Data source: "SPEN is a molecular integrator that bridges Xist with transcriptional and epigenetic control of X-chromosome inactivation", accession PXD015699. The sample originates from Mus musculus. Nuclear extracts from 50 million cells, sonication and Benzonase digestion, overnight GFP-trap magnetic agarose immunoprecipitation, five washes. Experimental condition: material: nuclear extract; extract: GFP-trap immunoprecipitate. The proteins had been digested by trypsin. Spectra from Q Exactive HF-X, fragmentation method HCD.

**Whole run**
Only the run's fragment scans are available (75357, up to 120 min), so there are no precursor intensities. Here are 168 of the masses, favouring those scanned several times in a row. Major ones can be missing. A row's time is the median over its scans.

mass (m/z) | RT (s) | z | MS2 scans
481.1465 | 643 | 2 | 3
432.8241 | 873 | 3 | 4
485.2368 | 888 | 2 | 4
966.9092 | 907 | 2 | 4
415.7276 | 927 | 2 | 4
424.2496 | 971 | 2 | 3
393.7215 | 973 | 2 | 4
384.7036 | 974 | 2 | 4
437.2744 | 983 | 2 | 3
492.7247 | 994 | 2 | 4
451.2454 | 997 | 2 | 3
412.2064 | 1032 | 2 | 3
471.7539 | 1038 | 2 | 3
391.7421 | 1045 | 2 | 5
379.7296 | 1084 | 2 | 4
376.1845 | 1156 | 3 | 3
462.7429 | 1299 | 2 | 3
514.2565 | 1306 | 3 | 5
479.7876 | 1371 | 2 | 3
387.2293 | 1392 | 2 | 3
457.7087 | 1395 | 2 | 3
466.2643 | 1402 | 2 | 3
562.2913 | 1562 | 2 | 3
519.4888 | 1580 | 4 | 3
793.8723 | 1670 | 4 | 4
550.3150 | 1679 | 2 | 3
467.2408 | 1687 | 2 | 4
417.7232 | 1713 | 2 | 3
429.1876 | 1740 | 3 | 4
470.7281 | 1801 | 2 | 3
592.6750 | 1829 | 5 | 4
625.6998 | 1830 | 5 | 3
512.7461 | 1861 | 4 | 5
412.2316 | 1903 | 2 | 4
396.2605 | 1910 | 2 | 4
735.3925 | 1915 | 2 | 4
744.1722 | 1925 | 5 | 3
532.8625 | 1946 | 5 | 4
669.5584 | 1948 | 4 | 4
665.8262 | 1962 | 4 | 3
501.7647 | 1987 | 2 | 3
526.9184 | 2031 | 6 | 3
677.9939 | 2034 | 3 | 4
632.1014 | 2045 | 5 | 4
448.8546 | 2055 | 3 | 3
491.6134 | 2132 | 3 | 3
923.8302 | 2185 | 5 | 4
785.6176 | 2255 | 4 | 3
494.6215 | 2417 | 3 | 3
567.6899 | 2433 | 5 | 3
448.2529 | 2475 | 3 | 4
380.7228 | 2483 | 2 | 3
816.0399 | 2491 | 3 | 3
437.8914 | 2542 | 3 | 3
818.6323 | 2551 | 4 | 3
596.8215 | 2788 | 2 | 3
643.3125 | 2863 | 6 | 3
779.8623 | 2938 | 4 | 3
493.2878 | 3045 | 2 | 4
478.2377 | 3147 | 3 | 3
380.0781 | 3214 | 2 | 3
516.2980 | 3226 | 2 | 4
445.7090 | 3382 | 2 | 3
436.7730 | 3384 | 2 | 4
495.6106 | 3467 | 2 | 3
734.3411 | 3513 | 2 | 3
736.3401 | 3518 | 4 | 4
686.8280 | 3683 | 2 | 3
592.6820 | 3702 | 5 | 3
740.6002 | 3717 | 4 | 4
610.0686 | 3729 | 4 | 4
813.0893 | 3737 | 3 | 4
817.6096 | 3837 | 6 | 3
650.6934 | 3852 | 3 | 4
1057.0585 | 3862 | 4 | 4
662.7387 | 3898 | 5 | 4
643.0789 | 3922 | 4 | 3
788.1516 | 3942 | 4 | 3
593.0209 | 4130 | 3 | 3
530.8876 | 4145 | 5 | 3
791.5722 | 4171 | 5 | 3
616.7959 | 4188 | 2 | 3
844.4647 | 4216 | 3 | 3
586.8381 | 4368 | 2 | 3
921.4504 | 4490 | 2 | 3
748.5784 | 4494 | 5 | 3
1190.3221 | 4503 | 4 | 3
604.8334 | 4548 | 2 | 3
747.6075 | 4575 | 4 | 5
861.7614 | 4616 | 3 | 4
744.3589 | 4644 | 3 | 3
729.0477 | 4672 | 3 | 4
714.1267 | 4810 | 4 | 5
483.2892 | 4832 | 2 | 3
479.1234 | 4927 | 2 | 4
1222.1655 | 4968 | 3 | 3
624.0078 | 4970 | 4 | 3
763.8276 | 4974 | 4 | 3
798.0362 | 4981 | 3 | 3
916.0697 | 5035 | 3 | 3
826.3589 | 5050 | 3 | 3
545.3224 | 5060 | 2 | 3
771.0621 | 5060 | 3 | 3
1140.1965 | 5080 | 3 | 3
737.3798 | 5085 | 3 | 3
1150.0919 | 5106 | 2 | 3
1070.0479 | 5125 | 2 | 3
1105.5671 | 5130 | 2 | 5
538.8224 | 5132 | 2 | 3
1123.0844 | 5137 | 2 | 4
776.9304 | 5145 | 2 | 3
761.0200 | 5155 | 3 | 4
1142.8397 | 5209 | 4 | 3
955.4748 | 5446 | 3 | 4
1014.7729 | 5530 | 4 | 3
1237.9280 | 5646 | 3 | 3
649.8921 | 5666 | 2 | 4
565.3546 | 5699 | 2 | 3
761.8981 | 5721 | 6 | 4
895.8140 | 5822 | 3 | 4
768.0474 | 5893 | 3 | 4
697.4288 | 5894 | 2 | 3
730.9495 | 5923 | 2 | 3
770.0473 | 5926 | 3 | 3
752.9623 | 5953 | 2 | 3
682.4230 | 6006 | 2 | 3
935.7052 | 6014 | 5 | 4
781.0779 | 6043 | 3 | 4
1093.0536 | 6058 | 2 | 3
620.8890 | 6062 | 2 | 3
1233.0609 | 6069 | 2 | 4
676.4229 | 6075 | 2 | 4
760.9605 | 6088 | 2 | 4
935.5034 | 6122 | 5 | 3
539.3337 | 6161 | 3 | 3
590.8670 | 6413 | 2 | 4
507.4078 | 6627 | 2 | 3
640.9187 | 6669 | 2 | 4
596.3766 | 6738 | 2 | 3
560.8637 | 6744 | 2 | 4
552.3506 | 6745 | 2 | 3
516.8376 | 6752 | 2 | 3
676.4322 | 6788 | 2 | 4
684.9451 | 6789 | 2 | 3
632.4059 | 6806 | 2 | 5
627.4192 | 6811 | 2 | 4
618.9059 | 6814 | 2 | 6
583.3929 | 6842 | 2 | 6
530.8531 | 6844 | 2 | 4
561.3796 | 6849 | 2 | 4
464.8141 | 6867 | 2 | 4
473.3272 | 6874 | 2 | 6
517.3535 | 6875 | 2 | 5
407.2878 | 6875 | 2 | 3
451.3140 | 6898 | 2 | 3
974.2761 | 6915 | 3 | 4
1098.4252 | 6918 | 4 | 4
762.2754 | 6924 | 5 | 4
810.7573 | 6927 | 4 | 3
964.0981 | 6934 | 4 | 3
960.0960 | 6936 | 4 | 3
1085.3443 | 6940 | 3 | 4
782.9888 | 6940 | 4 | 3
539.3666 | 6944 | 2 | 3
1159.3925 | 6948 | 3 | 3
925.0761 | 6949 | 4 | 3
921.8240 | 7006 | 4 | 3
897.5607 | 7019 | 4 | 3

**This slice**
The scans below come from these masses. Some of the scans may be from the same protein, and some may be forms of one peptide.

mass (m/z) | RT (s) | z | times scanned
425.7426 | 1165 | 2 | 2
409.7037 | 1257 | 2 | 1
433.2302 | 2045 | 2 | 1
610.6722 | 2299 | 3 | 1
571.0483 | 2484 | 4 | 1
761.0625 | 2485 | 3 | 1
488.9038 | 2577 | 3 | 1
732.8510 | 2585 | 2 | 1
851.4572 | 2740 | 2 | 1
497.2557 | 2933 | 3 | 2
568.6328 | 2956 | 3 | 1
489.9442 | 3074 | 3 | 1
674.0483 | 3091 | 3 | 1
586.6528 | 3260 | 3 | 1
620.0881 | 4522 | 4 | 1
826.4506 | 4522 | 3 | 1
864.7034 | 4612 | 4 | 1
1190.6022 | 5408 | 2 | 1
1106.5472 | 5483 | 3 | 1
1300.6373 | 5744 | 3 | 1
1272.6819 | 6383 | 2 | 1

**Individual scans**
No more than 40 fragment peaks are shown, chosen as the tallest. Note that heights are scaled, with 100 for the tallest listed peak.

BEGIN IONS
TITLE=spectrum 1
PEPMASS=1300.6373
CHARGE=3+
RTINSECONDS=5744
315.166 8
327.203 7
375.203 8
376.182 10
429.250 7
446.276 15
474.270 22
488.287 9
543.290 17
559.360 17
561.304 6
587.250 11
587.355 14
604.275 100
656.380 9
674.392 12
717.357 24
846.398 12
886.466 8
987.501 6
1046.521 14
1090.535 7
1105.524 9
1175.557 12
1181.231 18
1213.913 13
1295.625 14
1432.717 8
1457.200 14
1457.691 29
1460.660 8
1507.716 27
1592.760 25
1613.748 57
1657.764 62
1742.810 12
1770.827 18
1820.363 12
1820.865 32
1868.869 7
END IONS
Proposed sequence: IFVGGLSPDTPEEKIREYFGGFGEVESIELPMDNK [strong, 90%]
Protein: Heterogeneous nuclear ribonucleoprotein D0 (Hnrnpd, Q60668)
Peaks accounted for: y3 +DNK at 376.182 | y5 +PM at 604.275 | y6 +L at 717.357 | y7 +E at 846.398 | y9 +SI at 1046.521 | y10 +E at 1175.557 | y17 at 1868.869 | y25(2+) at 1457.200 | y26(2+) +T at 1507.716 | y28(2+) +PD at 1613.748 | y32(2+) at 1770.827 | y33(3+) +V at 1213.913 | b5 at 474.270 | b6 +L at 587.355 | b7 +S at 674.392 | b9 +PD at 886.466 | b10 +T at 987.501 | b33(2+) at 1820.363 | y5-NH3 at 587.250 | b7-H2O at 656.380 | a5 at 446.276 | a6 at 559.360 | int GGLS at 315.166 | int VGGL at 327.203 | y25(2+) M+1 at 1457.691 | b33(2+) M+1 at 1820.865

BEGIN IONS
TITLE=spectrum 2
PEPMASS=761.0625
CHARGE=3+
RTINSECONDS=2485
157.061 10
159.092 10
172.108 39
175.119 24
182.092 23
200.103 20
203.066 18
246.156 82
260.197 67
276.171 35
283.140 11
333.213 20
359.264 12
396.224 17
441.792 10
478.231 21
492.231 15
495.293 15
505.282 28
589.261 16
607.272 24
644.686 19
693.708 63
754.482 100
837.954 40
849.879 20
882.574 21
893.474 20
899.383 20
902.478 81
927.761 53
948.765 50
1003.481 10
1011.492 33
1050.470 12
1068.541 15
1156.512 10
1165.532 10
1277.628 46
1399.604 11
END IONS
Proposed sequence: SDFKEYEKEQDKPANLVLK [very strong, 99%]
Protein: Peptidyl-prolyl cis-trans isomerase-like 4 (Ppil4, Q9CXG3)
Peaks accounted for: y2 +LK at 260.197 | y3 +V at 359.264 | y7 at 754.482 | y8 +K at 882.574 | y8(2+) at 441.792 | y14(2+) at 837.954 | y15(2+) +E at 902.478 | y16(3+) +K at 644.686 | y17(3+) +F at 693.708 | b2 +SD at 203.066 | b4 +FK at 478.231 | b5 +E at 607.272 | b7 +YE at 899.383 | b9 +KE at 1156.512 | b11 +QD at 1399.604 | b17(2+) at 1011.492 | y15-H2O(2+) at 893.474 | b5-H2O at 589.261 | int FK at 276.171 | int PAN at 283.140 | int PANL at 396.224 | int PANLV at 495.293

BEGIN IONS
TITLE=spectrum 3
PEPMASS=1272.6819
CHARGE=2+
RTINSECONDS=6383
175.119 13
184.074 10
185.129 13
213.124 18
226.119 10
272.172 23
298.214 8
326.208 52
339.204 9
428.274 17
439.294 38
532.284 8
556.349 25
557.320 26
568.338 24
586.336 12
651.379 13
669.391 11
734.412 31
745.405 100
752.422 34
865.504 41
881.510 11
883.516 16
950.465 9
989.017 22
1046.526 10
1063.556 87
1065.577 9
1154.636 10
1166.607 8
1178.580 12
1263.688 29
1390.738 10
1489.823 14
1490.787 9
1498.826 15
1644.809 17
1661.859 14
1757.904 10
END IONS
Proposed sequence: (ac)-AVLLETTLGDVVIDLYTEERPR [very strong, 99%]
Protein: Peptidyl-prolyl cis-trans isomerase-like 4 (Ppil4, Q9CXG3)
Peaks accounted for: y1 +R at 175.119 | y2 +P at 272.172 | y3 +R at 428.274 | y4 +E at 557.320 | y7 +YTE at 950.465 | y8 +L at 1063.556 | y9 +D at 1178.580 | y11 +VI at 1390.738 | y12 +V at 1489.823 | y12(2+) at 745.405 | y14 +GD at 1661.859 | y17(2+) +TTL at 989.017 | b2 +(ac)-AV at 213.124 | b3 +L at 326.208 | b4 +L at 439.294 | b5 +E at 568.338 | b6 +T at 669.391 | b8 +TL at 883.516 | b11 +GDV at 1154.636 | y8-NH3 at 1046.526 | y14-NH3 at 1644.809 | y15-NH3 at 1757.904 | b6-H2O at 651.379 | b7-H2O at 752.422 | b8-H2O at 865.504 | a2 at 185.129 | a3 at 298.214 | precursor-H2O(2+) at 1263.688

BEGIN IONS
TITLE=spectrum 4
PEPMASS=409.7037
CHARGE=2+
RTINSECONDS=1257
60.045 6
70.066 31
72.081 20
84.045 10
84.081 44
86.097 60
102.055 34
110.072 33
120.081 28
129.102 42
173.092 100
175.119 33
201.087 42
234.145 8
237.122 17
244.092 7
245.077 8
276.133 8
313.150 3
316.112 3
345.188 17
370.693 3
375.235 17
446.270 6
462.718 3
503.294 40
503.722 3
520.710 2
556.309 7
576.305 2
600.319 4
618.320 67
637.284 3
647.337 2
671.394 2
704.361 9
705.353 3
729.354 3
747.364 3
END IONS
Proposed sequence: AEDGASLR [very strong, 99%]
Protein: Deoxyuridine 5'-triphosphate nucleotidohydrolase (Dut, Q9CQ43)
Peaks accounted for: y1 +R at 175.119 | y3 +SL at 375.235 | y4 +A at 446.270 | y5 +G at 503.294 | y6 +D at 618.320 | y7 +E at 747.364 | b2 +AE at 201.087 | b3 +D at 316.112 | y7-H2O at 729.354 | a2 at 173.092 | int DGA at 244.092 | int ED at 245.077 | imm(S) at 60.045 | imm(E-H2O) at 84.045 | imm(L/I) at 86.097 | imm(E) at 102.055

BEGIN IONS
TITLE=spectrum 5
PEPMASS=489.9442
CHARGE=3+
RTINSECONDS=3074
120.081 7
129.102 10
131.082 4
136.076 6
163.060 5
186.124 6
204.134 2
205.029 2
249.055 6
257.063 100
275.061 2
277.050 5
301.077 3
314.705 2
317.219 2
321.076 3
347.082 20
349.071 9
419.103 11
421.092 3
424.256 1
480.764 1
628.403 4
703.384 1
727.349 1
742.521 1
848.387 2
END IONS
Proposed sequence: SAPVINNGSPTILGK [weak, 60%]
Protein: Metastasis-associated protein MTA1 (Mta1, Q8K4B0), if the peptide is right
Peaks accounted for: y2 +GK at 204.134 | y3 +L at 317.219 | y6 +PTI at 628.403 | y6(2+) at 314.705 | y1-H2O at 129.102 | y2-H2O at 186.124 | a2 at 131.082

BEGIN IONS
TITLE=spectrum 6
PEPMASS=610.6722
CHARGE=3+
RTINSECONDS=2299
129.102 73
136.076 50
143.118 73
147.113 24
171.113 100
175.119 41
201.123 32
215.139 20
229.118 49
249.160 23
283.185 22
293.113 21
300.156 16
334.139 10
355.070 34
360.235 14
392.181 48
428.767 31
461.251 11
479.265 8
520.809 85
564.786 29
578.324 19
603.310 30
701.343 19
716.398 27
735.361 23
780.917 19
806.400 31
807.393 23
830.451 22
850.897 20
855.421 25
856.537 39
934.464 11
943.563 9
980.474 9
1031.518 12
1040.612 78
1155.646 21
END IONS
Proposed sequence: VAVEYLDPSPEVQKKK [very strong, 99%]
Protein: Mitotic checkpoint protein BUB3 (Bub3, Q9WVA3)
Peaks accounted for: y1 +K at 147.113 | y7 at 856.537 | y7(2+) at 428.767 | y8 +S at 943.563 | y9 +P at 1040.612 | y9(2+) at 520.809 | y10 +D at 1155.646 | y10(2+) at 578.324 | y12(2+) +YL at 716.398 | y13(2+) +E at 780.917 | y14(2+) +V at 830.451 | b2 +VA at 171.113 | y1-H2O at 129.102 | a2 at 143.118 | int VE-CO at 201.123 | int VE at 229.118 | int EY at 293.113 | int AVE at 300.156 | int VEY at 392.181 | imm(Y) at 136.076
Probably co-isolated: KEEKADPPQAMNALMR (3+, m/z 610.31): y1 at 175.119 | b6 at 701.343 | y6 at 735.361 | y7 at 806.400 | y8 at 934.464 | y9 at 1031.518

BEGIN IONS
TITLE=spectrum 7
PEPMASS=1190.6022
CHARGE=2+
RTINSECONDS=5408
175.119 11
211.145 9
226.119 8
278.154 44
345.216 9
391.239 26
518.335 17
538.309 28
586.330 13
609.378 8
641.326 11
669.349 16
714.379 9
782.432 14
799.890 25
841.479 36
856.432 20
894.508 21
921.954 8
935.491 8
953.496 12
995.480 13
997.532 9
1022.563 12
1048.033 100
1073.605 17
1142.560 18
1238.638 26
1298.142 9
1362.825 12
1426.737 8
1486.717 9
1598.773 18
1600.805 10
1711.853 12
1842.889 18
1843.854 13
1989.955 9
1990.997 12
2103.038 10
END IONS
Proposed sequence: GLDPERIIGATDSSGELMFLMK [strong, 90%]
Protein: Chromobox protein homolog 3 (Cbx3, P23198)
Peaks accounted for: y2 +MK at 278.154 | y3 +L at 391.239 | y4 +F at 538.309 | y5 +M at 669.349 | y6 +L at 782.432 | y10 at 1142.560 | y19(2+) at 1048.033 | b8 at 894.508 | b10 +GA at 1022.563 | b12 +TD at 1238.638 | b16 at 1598.773 | b16(2+) at 799.890 | b17 +L at 1711.853 | b17(2+) at 856.432 | b18 +M at 1842.889 | b18(2+) at 921.954 | b19 +F at 1989.955 | b19(2+) at 995.480 | b20 +L at 2103.038

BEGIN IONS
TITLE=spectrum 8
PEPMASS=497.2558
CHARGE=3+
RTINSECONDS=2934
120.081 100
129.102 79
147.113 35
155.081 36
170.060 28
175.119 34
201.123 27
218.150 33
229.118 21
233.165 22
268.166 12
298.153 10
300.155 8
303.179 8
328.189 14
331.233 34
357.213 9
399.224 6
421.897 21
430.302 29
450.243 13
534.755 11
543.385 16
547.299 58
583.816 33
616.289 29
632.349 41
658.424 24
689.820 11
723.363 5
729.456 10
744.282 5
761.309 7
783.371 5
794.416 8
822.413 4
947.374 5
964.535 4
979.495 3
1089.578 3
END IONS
Proposed sequence: WKDSDEADLVLAK [very strong, 99%]
Protein: Chromobox protein homolog 3 (Cbx3, P23198)
Peaks accounted for: y1 +K at 147.113 | y2 +A at 218.150 | y3 +L at 331.233 | y4 +V at 430.302 | y5 +L at 543.385 | y7 +AD at 729.456 | b6 at 761.309 | b8 +AD at 947.374 | y1-H2O at 129.102 | y2-NH3 at 201.123 | b2-NH3 at 298.153 | b6-NH3 at 744.282 | int ADL at 300.155 | int DLV at 328.189 | int ADLV at 399.224

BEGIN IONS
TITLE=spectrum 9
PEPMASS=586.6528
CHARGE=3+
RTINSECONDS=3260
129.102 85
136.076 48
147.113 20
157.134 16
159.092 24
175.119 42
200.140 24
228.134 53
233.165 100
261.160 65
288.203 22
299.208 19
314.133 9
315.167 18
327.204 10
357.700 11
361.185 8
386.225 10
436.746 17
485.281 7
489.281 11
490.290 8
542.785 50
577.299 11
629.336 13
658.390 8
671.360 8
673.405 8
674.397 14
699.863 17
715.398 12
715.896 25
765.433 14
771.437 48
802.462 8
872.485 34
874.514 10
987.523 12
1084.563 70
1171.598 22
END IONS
Compared with scan 1, this peptide measures about 2141.95 Da lighter. Recurring here: scan 1's b7 and b10. Moved by the same mass, divided by the ion's charge: that scan's y25(2+) to 386.225 (y6(2+) here), y26(2+) to 436.746 (y7(2+) here), y28(2+) to 542.785 (y9(2+) here), y32(2+) to 699.863 (y13(2+) here).
Proposed sequence: IFVGGLSPDTPEEKIR [very strong, 99%]
Protein: Heterogeneous nuclear ribonucleoprotein D0 (Hnrnpd, Q60668)
Peaks accounted for: y1 +R at 175.119 | y2 +I at 288.203 | y6(2+) at 386.225 | y7 +T at 872.485 | y7(2+) at 436.746 | y9(2+) +PD at 542.785 | y10 +S at 1171.598 | y12(2+) +GL at 671.360 | y13(2+) +G at 699.863 | b2 +IF at 261.160 | b7 at 674.397 | b8 +P at 771.437 | b10 +DT at 987.523 | b11 +P at 1084.563 | y3-NH3(2+) at 200.140 | y10-H2O(2+) at 577.299 | a2 at 233.165 | int GGL at 228.134 | int PDT at 314.133 | int GGLS at 315.167 | int VGGL at 327.204 | int FVGG at 361.185

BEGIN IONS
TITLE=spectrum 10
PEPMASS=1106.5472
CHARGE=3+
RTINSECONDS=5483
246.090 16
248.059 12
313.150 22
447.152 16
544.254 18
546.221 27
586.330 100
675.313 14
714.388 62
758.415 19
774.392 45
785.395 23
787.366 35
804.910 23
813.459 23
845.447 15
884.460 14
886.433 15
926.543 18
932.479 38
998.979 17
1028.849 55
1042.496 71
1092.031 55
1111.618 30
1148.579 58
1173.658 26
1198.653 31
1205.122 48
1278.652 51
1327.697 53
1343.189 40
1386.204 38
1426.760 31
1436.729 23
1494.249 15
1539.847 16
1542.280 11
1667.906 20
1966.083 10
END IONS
Proposed sequence: FSPNTSQFLLVSSWDTSVRLYDVPANSMR [strong, 90%]
Protein: Mitotic checkpoint protein BUB3 (Bub3, Q9WVA3)
Peaks accounted for: y6 at 675.313 | y7 +V at 774.392 | y14(2+) at 804.910 | y17(2+) +SWD at 998.979 | y18(2+) +S at 1042.496 | y19(2+) +V at 1092.031 | y20(2+) +L at 1148.579 | y21(2+) +L at 1205.122 | y22(2+) +F at 1278.652 | y24(2+) +SQ at 1386.204 | y25(2+) +T at 1436.729 | y27(2+) +PN at 1542.280 | int PNT at 313.150

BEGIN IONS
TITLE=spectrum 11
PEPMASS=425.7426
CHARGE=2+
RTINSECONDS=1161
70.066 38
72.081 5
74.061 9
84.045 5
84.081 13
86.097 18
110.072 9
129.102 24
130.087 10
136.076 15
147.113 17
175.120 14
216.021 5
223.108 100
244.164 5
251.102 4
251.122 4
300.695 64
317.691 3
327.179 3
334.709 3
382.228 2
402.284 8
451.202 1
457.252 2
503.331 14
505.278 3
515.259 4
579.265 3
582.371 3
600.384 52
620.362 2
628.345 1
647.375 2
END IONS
Proposed sequence: SYPTKVR [very strong, 99%]
Protein: Metastasis-associated protein MTA1 (Mta1, Q8K4B0)
Peaks accounted for: y1 +R at 175.120 | y3 +KV at 402.284 | y4 +T at 503.331 | y5 +P at 600.384 | y5(2+) at 300.695 | y6(2+) +Y at 382.228 | b2 +SY at 251.102 | y5-H2O at 582.371 | a2 at 223.108 | imm(P) at 70.066 | imm(V) at 72.081 | imm(T) at 74.061 | imm(K-NH3) at 84.081 | imm(Y) at 136.076

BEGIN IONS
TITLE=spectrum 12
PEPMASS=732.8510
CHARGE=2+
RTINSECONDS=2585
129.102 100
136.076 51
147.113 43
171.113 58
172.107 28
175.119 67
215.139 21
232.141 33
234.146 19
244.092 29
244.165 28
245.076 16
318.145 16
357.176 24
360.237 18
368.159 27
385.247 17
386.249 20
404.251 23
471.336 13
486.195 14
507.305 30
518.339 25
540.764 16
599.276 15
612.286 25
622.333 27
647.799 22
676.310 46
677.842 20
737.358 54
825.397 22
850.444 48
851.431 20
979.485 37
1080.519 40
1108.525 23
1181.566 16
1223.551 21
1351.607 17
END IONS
Proposed sequence: IGADEEIDDFKGR [very strong, 99%]
Protein: Peptidyl-prolyl cis-trans isomerase-like 4 (Ppil4, Q9CXG3)
Peaks accounted for: y1 +R at 175.119 | y2 +G at 232.141 | y3 +K at 360.237 | y4 +F at 507.305 | y5 +D at 622.333 | y6 +D at 737.358 | y7 +I at 850.444 | y8 +E at 979.485 | y9 +E at 1108.525 | y10 +D at 1223.551 | y10(2+) at 612.286 | y11(2+) +A at 647.799 | y12 +G at 1351.607 | y12(2+) at 676.310 | b2 +IG at 171.113 | b4 +AD at 357.176 | int GAD at 244.092 | int DE at 245.076

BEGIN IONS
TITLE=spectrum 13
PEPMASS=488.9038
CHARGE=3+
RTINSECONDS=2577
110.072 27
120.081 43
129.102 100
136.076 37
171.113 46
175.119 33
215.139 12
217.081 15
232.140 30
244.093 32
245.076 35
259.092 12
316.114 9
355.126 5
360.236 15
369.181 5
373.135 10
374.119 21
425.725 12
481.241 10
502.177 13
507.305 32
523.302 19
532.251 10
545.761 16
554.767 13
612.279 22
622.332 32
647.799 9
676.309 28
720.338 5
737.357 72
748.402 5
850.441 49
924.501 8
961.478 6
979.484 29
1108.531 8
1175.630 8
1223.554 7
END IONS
The same neutral mass as scan 12, at another charge and at about the same time. Recurring here: scan 12's y6, y7, y8, y9, y10, y10(2+), y11(2+) and y12(2+).
Proposed sequence: IGADEEIDDFKGR [very strong, 99%]
Protein: Peptidyl-prolyl cis-trans isomerase-like 4 (Ppil4, Q9CXG3)
Peaks accounted for: y1 +R at 175.119 | y2 +G at 232.140 | y3 +K at 360.236 | y4 +F at 507.305 | y5 +D at 622.332 | y6 +D at 737.357 | y6(2+) at 369.181 | y7 +I at 850.441 | y7(2+) at 425.725 | y8 +E at 979.484 | y9 +E at 1108.531 | y9(2+) at 554.767 | y10 +D at 1223.554 | y10(2+) at 612.279 | y11(2+) +A at 647.799 | y12(2+) +G at 676.309 | b2 +IG at 171.113 | y6-NH3 at 720.338 | y8-H2O at 961.478 | y8-H2O(2+) at 481.241 | y9-H2O(2+) at 545.761 | int DE-CO at 217.081 | int GAD at 244.093 | int DE at 245.076 | int EE at 259.092 | int ADE at 316.114 | int GADE at 373.135 | int DEE at 374.119 | imm(F) at 120.081

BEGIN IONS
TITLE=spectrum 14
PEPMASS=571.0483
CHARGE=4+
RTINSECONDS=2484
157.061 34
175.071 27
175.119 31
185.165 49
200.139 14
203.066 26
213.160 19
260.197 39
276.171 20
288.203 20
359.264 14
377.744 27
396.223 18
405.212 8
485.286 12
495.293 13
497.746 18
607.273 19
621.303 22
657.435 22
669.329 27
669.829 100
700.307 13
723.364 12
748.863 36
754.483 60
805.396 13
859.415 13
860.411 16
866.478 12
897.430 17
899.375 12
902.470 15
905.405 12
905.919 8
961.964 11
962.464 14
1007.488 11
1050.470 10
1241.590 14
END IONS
The same neutral mass as scan 2, in a different charge state and at about the same time. Recurring here: that scan's b2, b5, b7, y2, y3, y7 and y15(2+).
Proposed sequence: SDFKEYEKEQDKPANLVLK [very strong, 99%]
Protein: Peptidyl-prolyl cis-trans isomerase-like 4 (Ppil4, Q9CXG3)
Peaks accounted for: y2 +LK at 260.197 | y3 +V at 359.264 | y6 +ANL at 657.435 | y7 +P at 754.483 | y7(2+) at 377.744 | y15(2+) at 902.470 | b2 +SD at 203.066 | b5 +FKE at 607.273 | b7 +YE at 899.375 | b11(2+) at 700.307 | b15(2+) at 905.405 | b16(2+) +L at 961.964 | a2 at 175.071 | int PANL at 396.223 | int FKE at 405.212 | int PANLV at 495.293 | b16(2+) M+1 at 962.464

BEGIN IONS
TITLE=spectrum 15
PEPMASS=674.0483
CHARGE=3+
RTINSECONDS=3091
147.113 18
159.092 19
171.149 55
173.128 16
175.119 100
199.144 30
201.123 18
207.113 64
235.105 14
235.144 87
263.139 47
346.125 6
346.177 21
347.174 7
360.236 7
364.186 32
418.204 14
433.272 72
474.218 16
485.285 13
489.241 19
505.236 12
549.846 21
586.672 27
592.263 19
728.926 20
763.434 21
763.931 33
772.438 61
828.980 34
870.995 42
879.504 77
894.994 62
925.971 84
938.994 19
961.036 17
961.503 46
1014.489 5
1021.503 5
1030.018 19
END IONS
Proposed sequence: VYTLSVSGDRLIVGTAGRR [strong, 90%]
Protein: Mitotic checkpoint protein BUB3 (Bub3, Q9WVA3)
Peaks accounted for: y1 +R at 175.119 | y10(2+) at 549.846 | y14(2+) at 728.926 | y15(2+) +S at 772.438 | y16(2+) +L at 828.980 | y17(2+) +T at 879.504 | y17(3+) at 586.672 | y18(2+) +Y at 961.036 | b2 +VY at 263.139 | b3 +T at 364.186 | y15-H2O(2+) at 763.434 | y15-NH3(2+) at 763.931 | y17-NH3(2+) at 870.995 | b3-H2O at 346.177 | a2 at 235.144 | int LS-CO at 173.128 | int LS at 201.123

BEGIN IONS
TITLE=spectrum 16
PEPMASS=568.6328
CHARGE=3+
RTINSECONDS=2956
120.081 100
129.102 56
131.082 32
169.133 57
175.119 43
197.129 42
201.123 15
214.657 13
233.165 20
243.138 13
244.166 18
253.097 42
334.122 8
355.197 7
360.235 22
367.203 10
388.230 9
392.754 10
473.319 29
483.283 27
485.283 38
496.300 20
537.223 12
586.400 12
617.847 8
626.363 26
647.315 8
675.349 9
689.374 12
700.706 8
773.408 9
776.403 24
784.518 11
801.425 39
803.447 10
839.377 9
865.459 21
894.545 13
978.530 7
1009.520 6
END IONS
Proposed sequence: SAPVINNGS(ph)PTILGKR [moderate, 80%]
Protein: Metastasis-associated protein MTA1 (Mta1, Q8K4B0), if the peptide is right
Peaks accounted for: y1 +R at 175.119 | y3 +GK at 360.235 | y4 +L at 473.319 | y5 +I at 586.400 | y7(2+) +PT at 392.754 | y12(2+) at 675.349 | y14(2+) +PV at 773.408 | b4 at 355.197 | y12-H3PO4(2+) at 626.363 | a2 at 131.082

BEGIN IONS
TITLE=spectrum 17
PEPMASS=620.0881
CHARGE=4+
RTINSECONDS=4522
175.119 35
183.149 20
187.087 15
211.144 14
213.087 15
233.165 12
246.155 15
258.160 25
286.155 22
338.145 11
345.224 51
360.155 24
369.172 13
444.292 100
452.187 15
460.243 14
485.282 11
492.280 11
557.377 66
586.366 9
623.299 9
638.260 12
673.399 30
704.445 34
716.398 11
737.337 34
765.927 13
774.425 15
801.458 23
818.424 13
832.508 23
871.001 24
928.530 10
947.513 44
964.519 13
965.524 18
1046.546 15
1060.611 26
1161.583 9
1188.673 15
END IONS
Proposed sequence: VWEAHNPLVDKQIDQFLVVAR [very strong, 99%]
Protein: Metastasis-associated protein MTA1 (Mta1, Q8K4B0)
Peaks accounted for: y1 +R at 175.119 | y2 +A at 246.155 | y3 +V at 345.224 | y4 +V at 444.292 | y5 +L at 557.377 | y6 +F at 704.445 | y7 +Q at 832.508 | y9 +ID at 1060.611 | y10 +Q at 1188.673 | y12(2+) +DK at 716.398 | y13(2+) +V at 765.927 | y15(2+) +PL at 871.001 | b2 +VW at 286.155 | b5 +EAH at 623.299 | b6 +N at 737.337 | b6(2+) at 369.172 | b9 +PLV at 1046.546 | a2 at 258.160 | int PL-CO at 183.149 | int PL at 211.144 | int EAH at 338.145 | int EAHN at 452.187

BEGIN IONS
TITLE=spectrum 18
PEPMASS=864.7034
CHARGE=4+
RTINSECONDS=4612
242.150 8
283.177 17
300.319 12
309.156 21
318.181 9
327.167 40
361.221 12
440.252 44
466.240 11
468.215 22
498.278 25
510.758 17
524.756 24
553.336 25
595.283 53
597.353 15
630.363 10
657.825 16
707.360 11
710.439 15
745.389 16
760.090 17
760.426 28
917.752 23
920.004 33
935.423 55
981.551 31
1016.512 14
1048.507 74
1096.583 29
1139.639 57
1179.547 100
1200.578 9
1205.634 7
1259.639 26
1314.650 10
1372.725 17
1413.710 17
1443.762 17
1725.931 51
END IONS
Proposed sequence: unassigned

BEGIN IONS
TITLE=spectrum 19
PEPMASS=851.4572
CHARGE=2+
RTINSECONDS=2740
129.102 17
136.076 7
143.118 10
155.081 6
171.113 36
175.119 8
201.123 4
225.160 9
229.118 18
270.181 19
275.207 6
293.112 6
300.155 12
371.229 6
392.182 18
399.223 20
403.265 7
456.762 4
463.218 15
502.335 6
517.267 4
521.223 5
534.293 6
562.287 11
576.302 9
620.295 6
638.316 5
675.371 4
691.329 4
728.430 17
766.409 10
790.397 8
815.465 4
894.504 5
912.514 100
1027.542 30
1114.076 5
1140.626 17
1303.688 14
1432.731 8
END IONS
Against scan 6, this peptide measures about 128.09 Da lighter. Shared peaks include that scan's b2. Shifted by that mass, divided by the ion's charge: that scan's y7 to 728.430 (y6 here), y8 to 815.465 (y7 here), y9 to 912.514 (y8 here), y9(2+) to 456.762 (y8(2+) here), y10 to 1027.542 (y9 here).
Proposed sequence: VAVEYLDPSPEVQKK [very strong, 99%]
Protein: Mitotic checkpoint protein BUB3 (Bub3, Q9WVA3)
Peaks accounted for: y2 +KK at 275.207 | y3 +Q at 403.265 | y4 +V at 502.335 | y6 +PE at 728.430 | y7 +S at 815.465 | y8 +P at 912.514 | y8(2+) at 456.762 | y9 +D at 1027.542 | y10 +L at 1140.626 | y11 +Y at 1303.688 | y12 +E at 1432.731 | y13(2+) +V at 766.409 | b2 +VA at 171.113 | b3 +V at 270.181 | b4 +E at 399.223 | b5 +Y at 562.287 | b6 +L at 675.371 | b7 +D at 790.397 | y1-H2O at 129.102 | y8-H2O at 894.504 | a2 at 143.118 | a4 at 371.229 | a5 at 534.293 | int VE-CO at 201.123 | int VE at 229.118 | int EY at 293.112 | int AVE at 300.155 | int VEY at 392.182 | int AVEY at 463.218 | int EYLD at 521.223 | int PSPEVQ at 638.316 | imm(Y) at 136.076

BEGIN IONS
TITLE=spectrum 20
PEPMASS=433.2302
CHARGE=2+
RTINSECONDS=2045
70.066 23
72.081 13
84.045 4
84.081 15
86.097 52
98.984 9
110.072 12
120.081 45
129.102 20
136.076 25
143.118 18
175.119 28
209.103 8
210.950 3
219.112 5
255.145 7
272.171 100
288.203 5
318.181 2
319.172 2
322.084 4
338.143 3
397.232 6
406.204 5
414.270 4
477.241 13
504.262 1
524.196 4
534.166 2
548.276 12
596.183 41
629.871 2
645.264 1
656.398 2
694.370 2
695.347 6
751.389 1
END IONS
Proposed sequence: GLFAASGSR [very strong, 99%]
Protein: E3 ubiquitin-protein ligase RLIM (Rlim, Q9WTV7)
Peaks accounted for: y1 +R at 175.119 | y3 +GS at 319.172 | y4 +S at 406.204 | y5 +A at 477.241 | y6 +A at 548.276 | y7 +F at 695.347 | b3 +GLF at 318.181 | a2 at 143.118 | imm(L/I) at 86.097 | imm(F) at 120.081

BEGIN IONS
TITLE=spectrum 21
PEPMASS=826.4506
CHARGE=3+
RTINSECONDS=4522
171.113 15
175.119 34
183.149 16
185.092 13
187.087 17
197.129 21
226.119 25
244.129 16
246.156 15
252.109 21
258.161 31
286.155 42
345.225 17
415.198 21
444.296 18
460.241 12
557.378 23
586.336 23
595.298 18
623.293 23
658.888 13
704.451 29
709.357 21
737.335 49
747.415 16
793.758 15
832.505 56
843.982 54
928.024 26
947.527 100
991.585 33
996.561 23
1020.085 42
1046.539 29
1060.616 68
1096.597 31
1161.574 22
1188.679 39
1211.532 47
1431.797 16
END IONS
The same neutral mass as scan 17, at another charge and at about the same time. Recurring here: that scan's y2, y3, y4, y5, y6, y7, y9 and y10.
Proposed sequence: VWEAHNPLVDKQIDQFLVVAR [very strong, 99%]
Protein: Metastasis-associated protein MTA1 (Mta1, Q8K4B0)
Peaks accounted for: y1 +R at 175.119 | y2 +A at 246.156 | y3 +V at 345.225 | y4 +V at 444.296 | y5 +L at 557.378 | y6 +F at 704.451 | y7 +Q at 832.505 | y8 +D at 947.527 | y9 +I at 1060.616 | y10 +Q at 1188.679 | y11(2+) +K at 658.888 | y12 +D at 1431.797 | y16(2+) at 928.024 | y17(2+) +H at 996.561 | y19(2+) +EA at 1096.597 | b2 +VW at 286.155 | b3 +E at 415.198 | b5 +AH at 623.293 | b6 +N at 737.335 | b9 +PLV at 1046.539 | b10 +D at 1161.574 | b12(2+) +KQ at 709.357 | y10-NH3(2+) at 586.336 | a2 at 258.161 | a5 at 595.298 | int VA at 171.113 | int DK at 244.129 | int HN at 252.109

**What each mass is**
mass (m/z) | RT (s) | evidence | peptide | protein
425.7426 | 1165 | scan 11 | SYPTKVR | Mta1
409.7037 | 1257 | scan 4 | AEDGASLR | Dut
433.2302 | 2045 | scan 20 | GLFAASGSR | Rlim
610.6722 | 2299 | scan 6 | VAVEYLDPSPEVQKKK | Bub3
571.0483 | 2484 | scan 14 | SDFKEYEKEQDKPANLVLK | Ppil4
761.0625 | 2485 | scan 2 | SDFKEYEKEQDKPANLVLK | Ppil4
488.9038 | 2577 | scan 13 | IGADEEIDDFKGR | Ppil4
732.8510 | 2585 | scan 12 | IGADEEIDDFKGR | Ppil4
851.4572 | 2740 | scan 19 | VAVEYLDPSPEVQKK | Bub3
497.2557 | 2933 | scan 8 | WKDSDEADLVLAK | Cbx3
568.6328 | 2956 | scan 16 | SAPVINNGS(ph)PTILGKR (uncertain) | Mta1, if the peptide is right
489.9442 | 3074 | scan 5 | SAPVINNGSPTILGK (uncertain) | Mta1, if the peptide is right
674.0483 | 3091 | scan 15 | VYTLSVSGDRLIVGTAGRR | Bub3
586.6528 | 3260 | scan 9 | IFVGGLSPDTPEEKIR | Hnrnpd
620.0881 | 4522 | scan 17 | VWEAHNPLVDKQIDQFLVVAR | Mta1
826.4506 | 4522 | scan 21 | VWEAHNPLVDKQIDQFLVVAR | Mta1
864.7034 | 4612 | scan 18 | unknown | -
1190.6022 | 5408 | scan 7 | GLDPERIIGATDSSGELMFLMK | Cbx3
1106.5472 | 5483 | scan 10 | FSPNTSQFLLVSSWDTSVRLYDVPANSMR | Bub3
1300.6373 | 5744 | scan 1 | IFVGGLSPDTPEEKIREYFGGFGEVESIELPMDNK | Hnrnpd
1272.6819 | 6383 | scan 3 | (ac)-AVLLETTLGDVVIDLYTEERPR | Ppil4

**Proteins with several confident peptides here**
- Scans 1 and 9: 2 peptides of Heterogeneous nuclear ribonucleoprotein D0 (Hnrnpd, Q60668). These scans cover residues 184-218 of its 355 residues.
- Scans 2, 3, 12, 13 and 14: 3 peptides of Peptidyl-prolyl cis-trans isomerase-like 4 (Ppil4, Q9CXG3). These scans cover residues 2-23, 191-203 and 334-352 of its 492 residues.
- Scans 6, 10, 15 and 19: 4 peptides of Mitotic checkpoint protein BUB3 (Bub3, Q9WVA3). These scans cover residues 22-50, 140-158 and 203-218 of its 326 residues.
- Scans 7 and 8: 2 peptides of Chromobox protein homolog 3 (Cbx3, P23198). These scans cover residues 120-154 of its 183 residues.
- Scans 11, 17 and 21: 2 peptides of Metastasis-associated protein MTA1 (Mta1, Q8K4B0). These scans cover residues 198-218 and 627-633 of its 715 residues. Scans 5 and 16 may belong here too.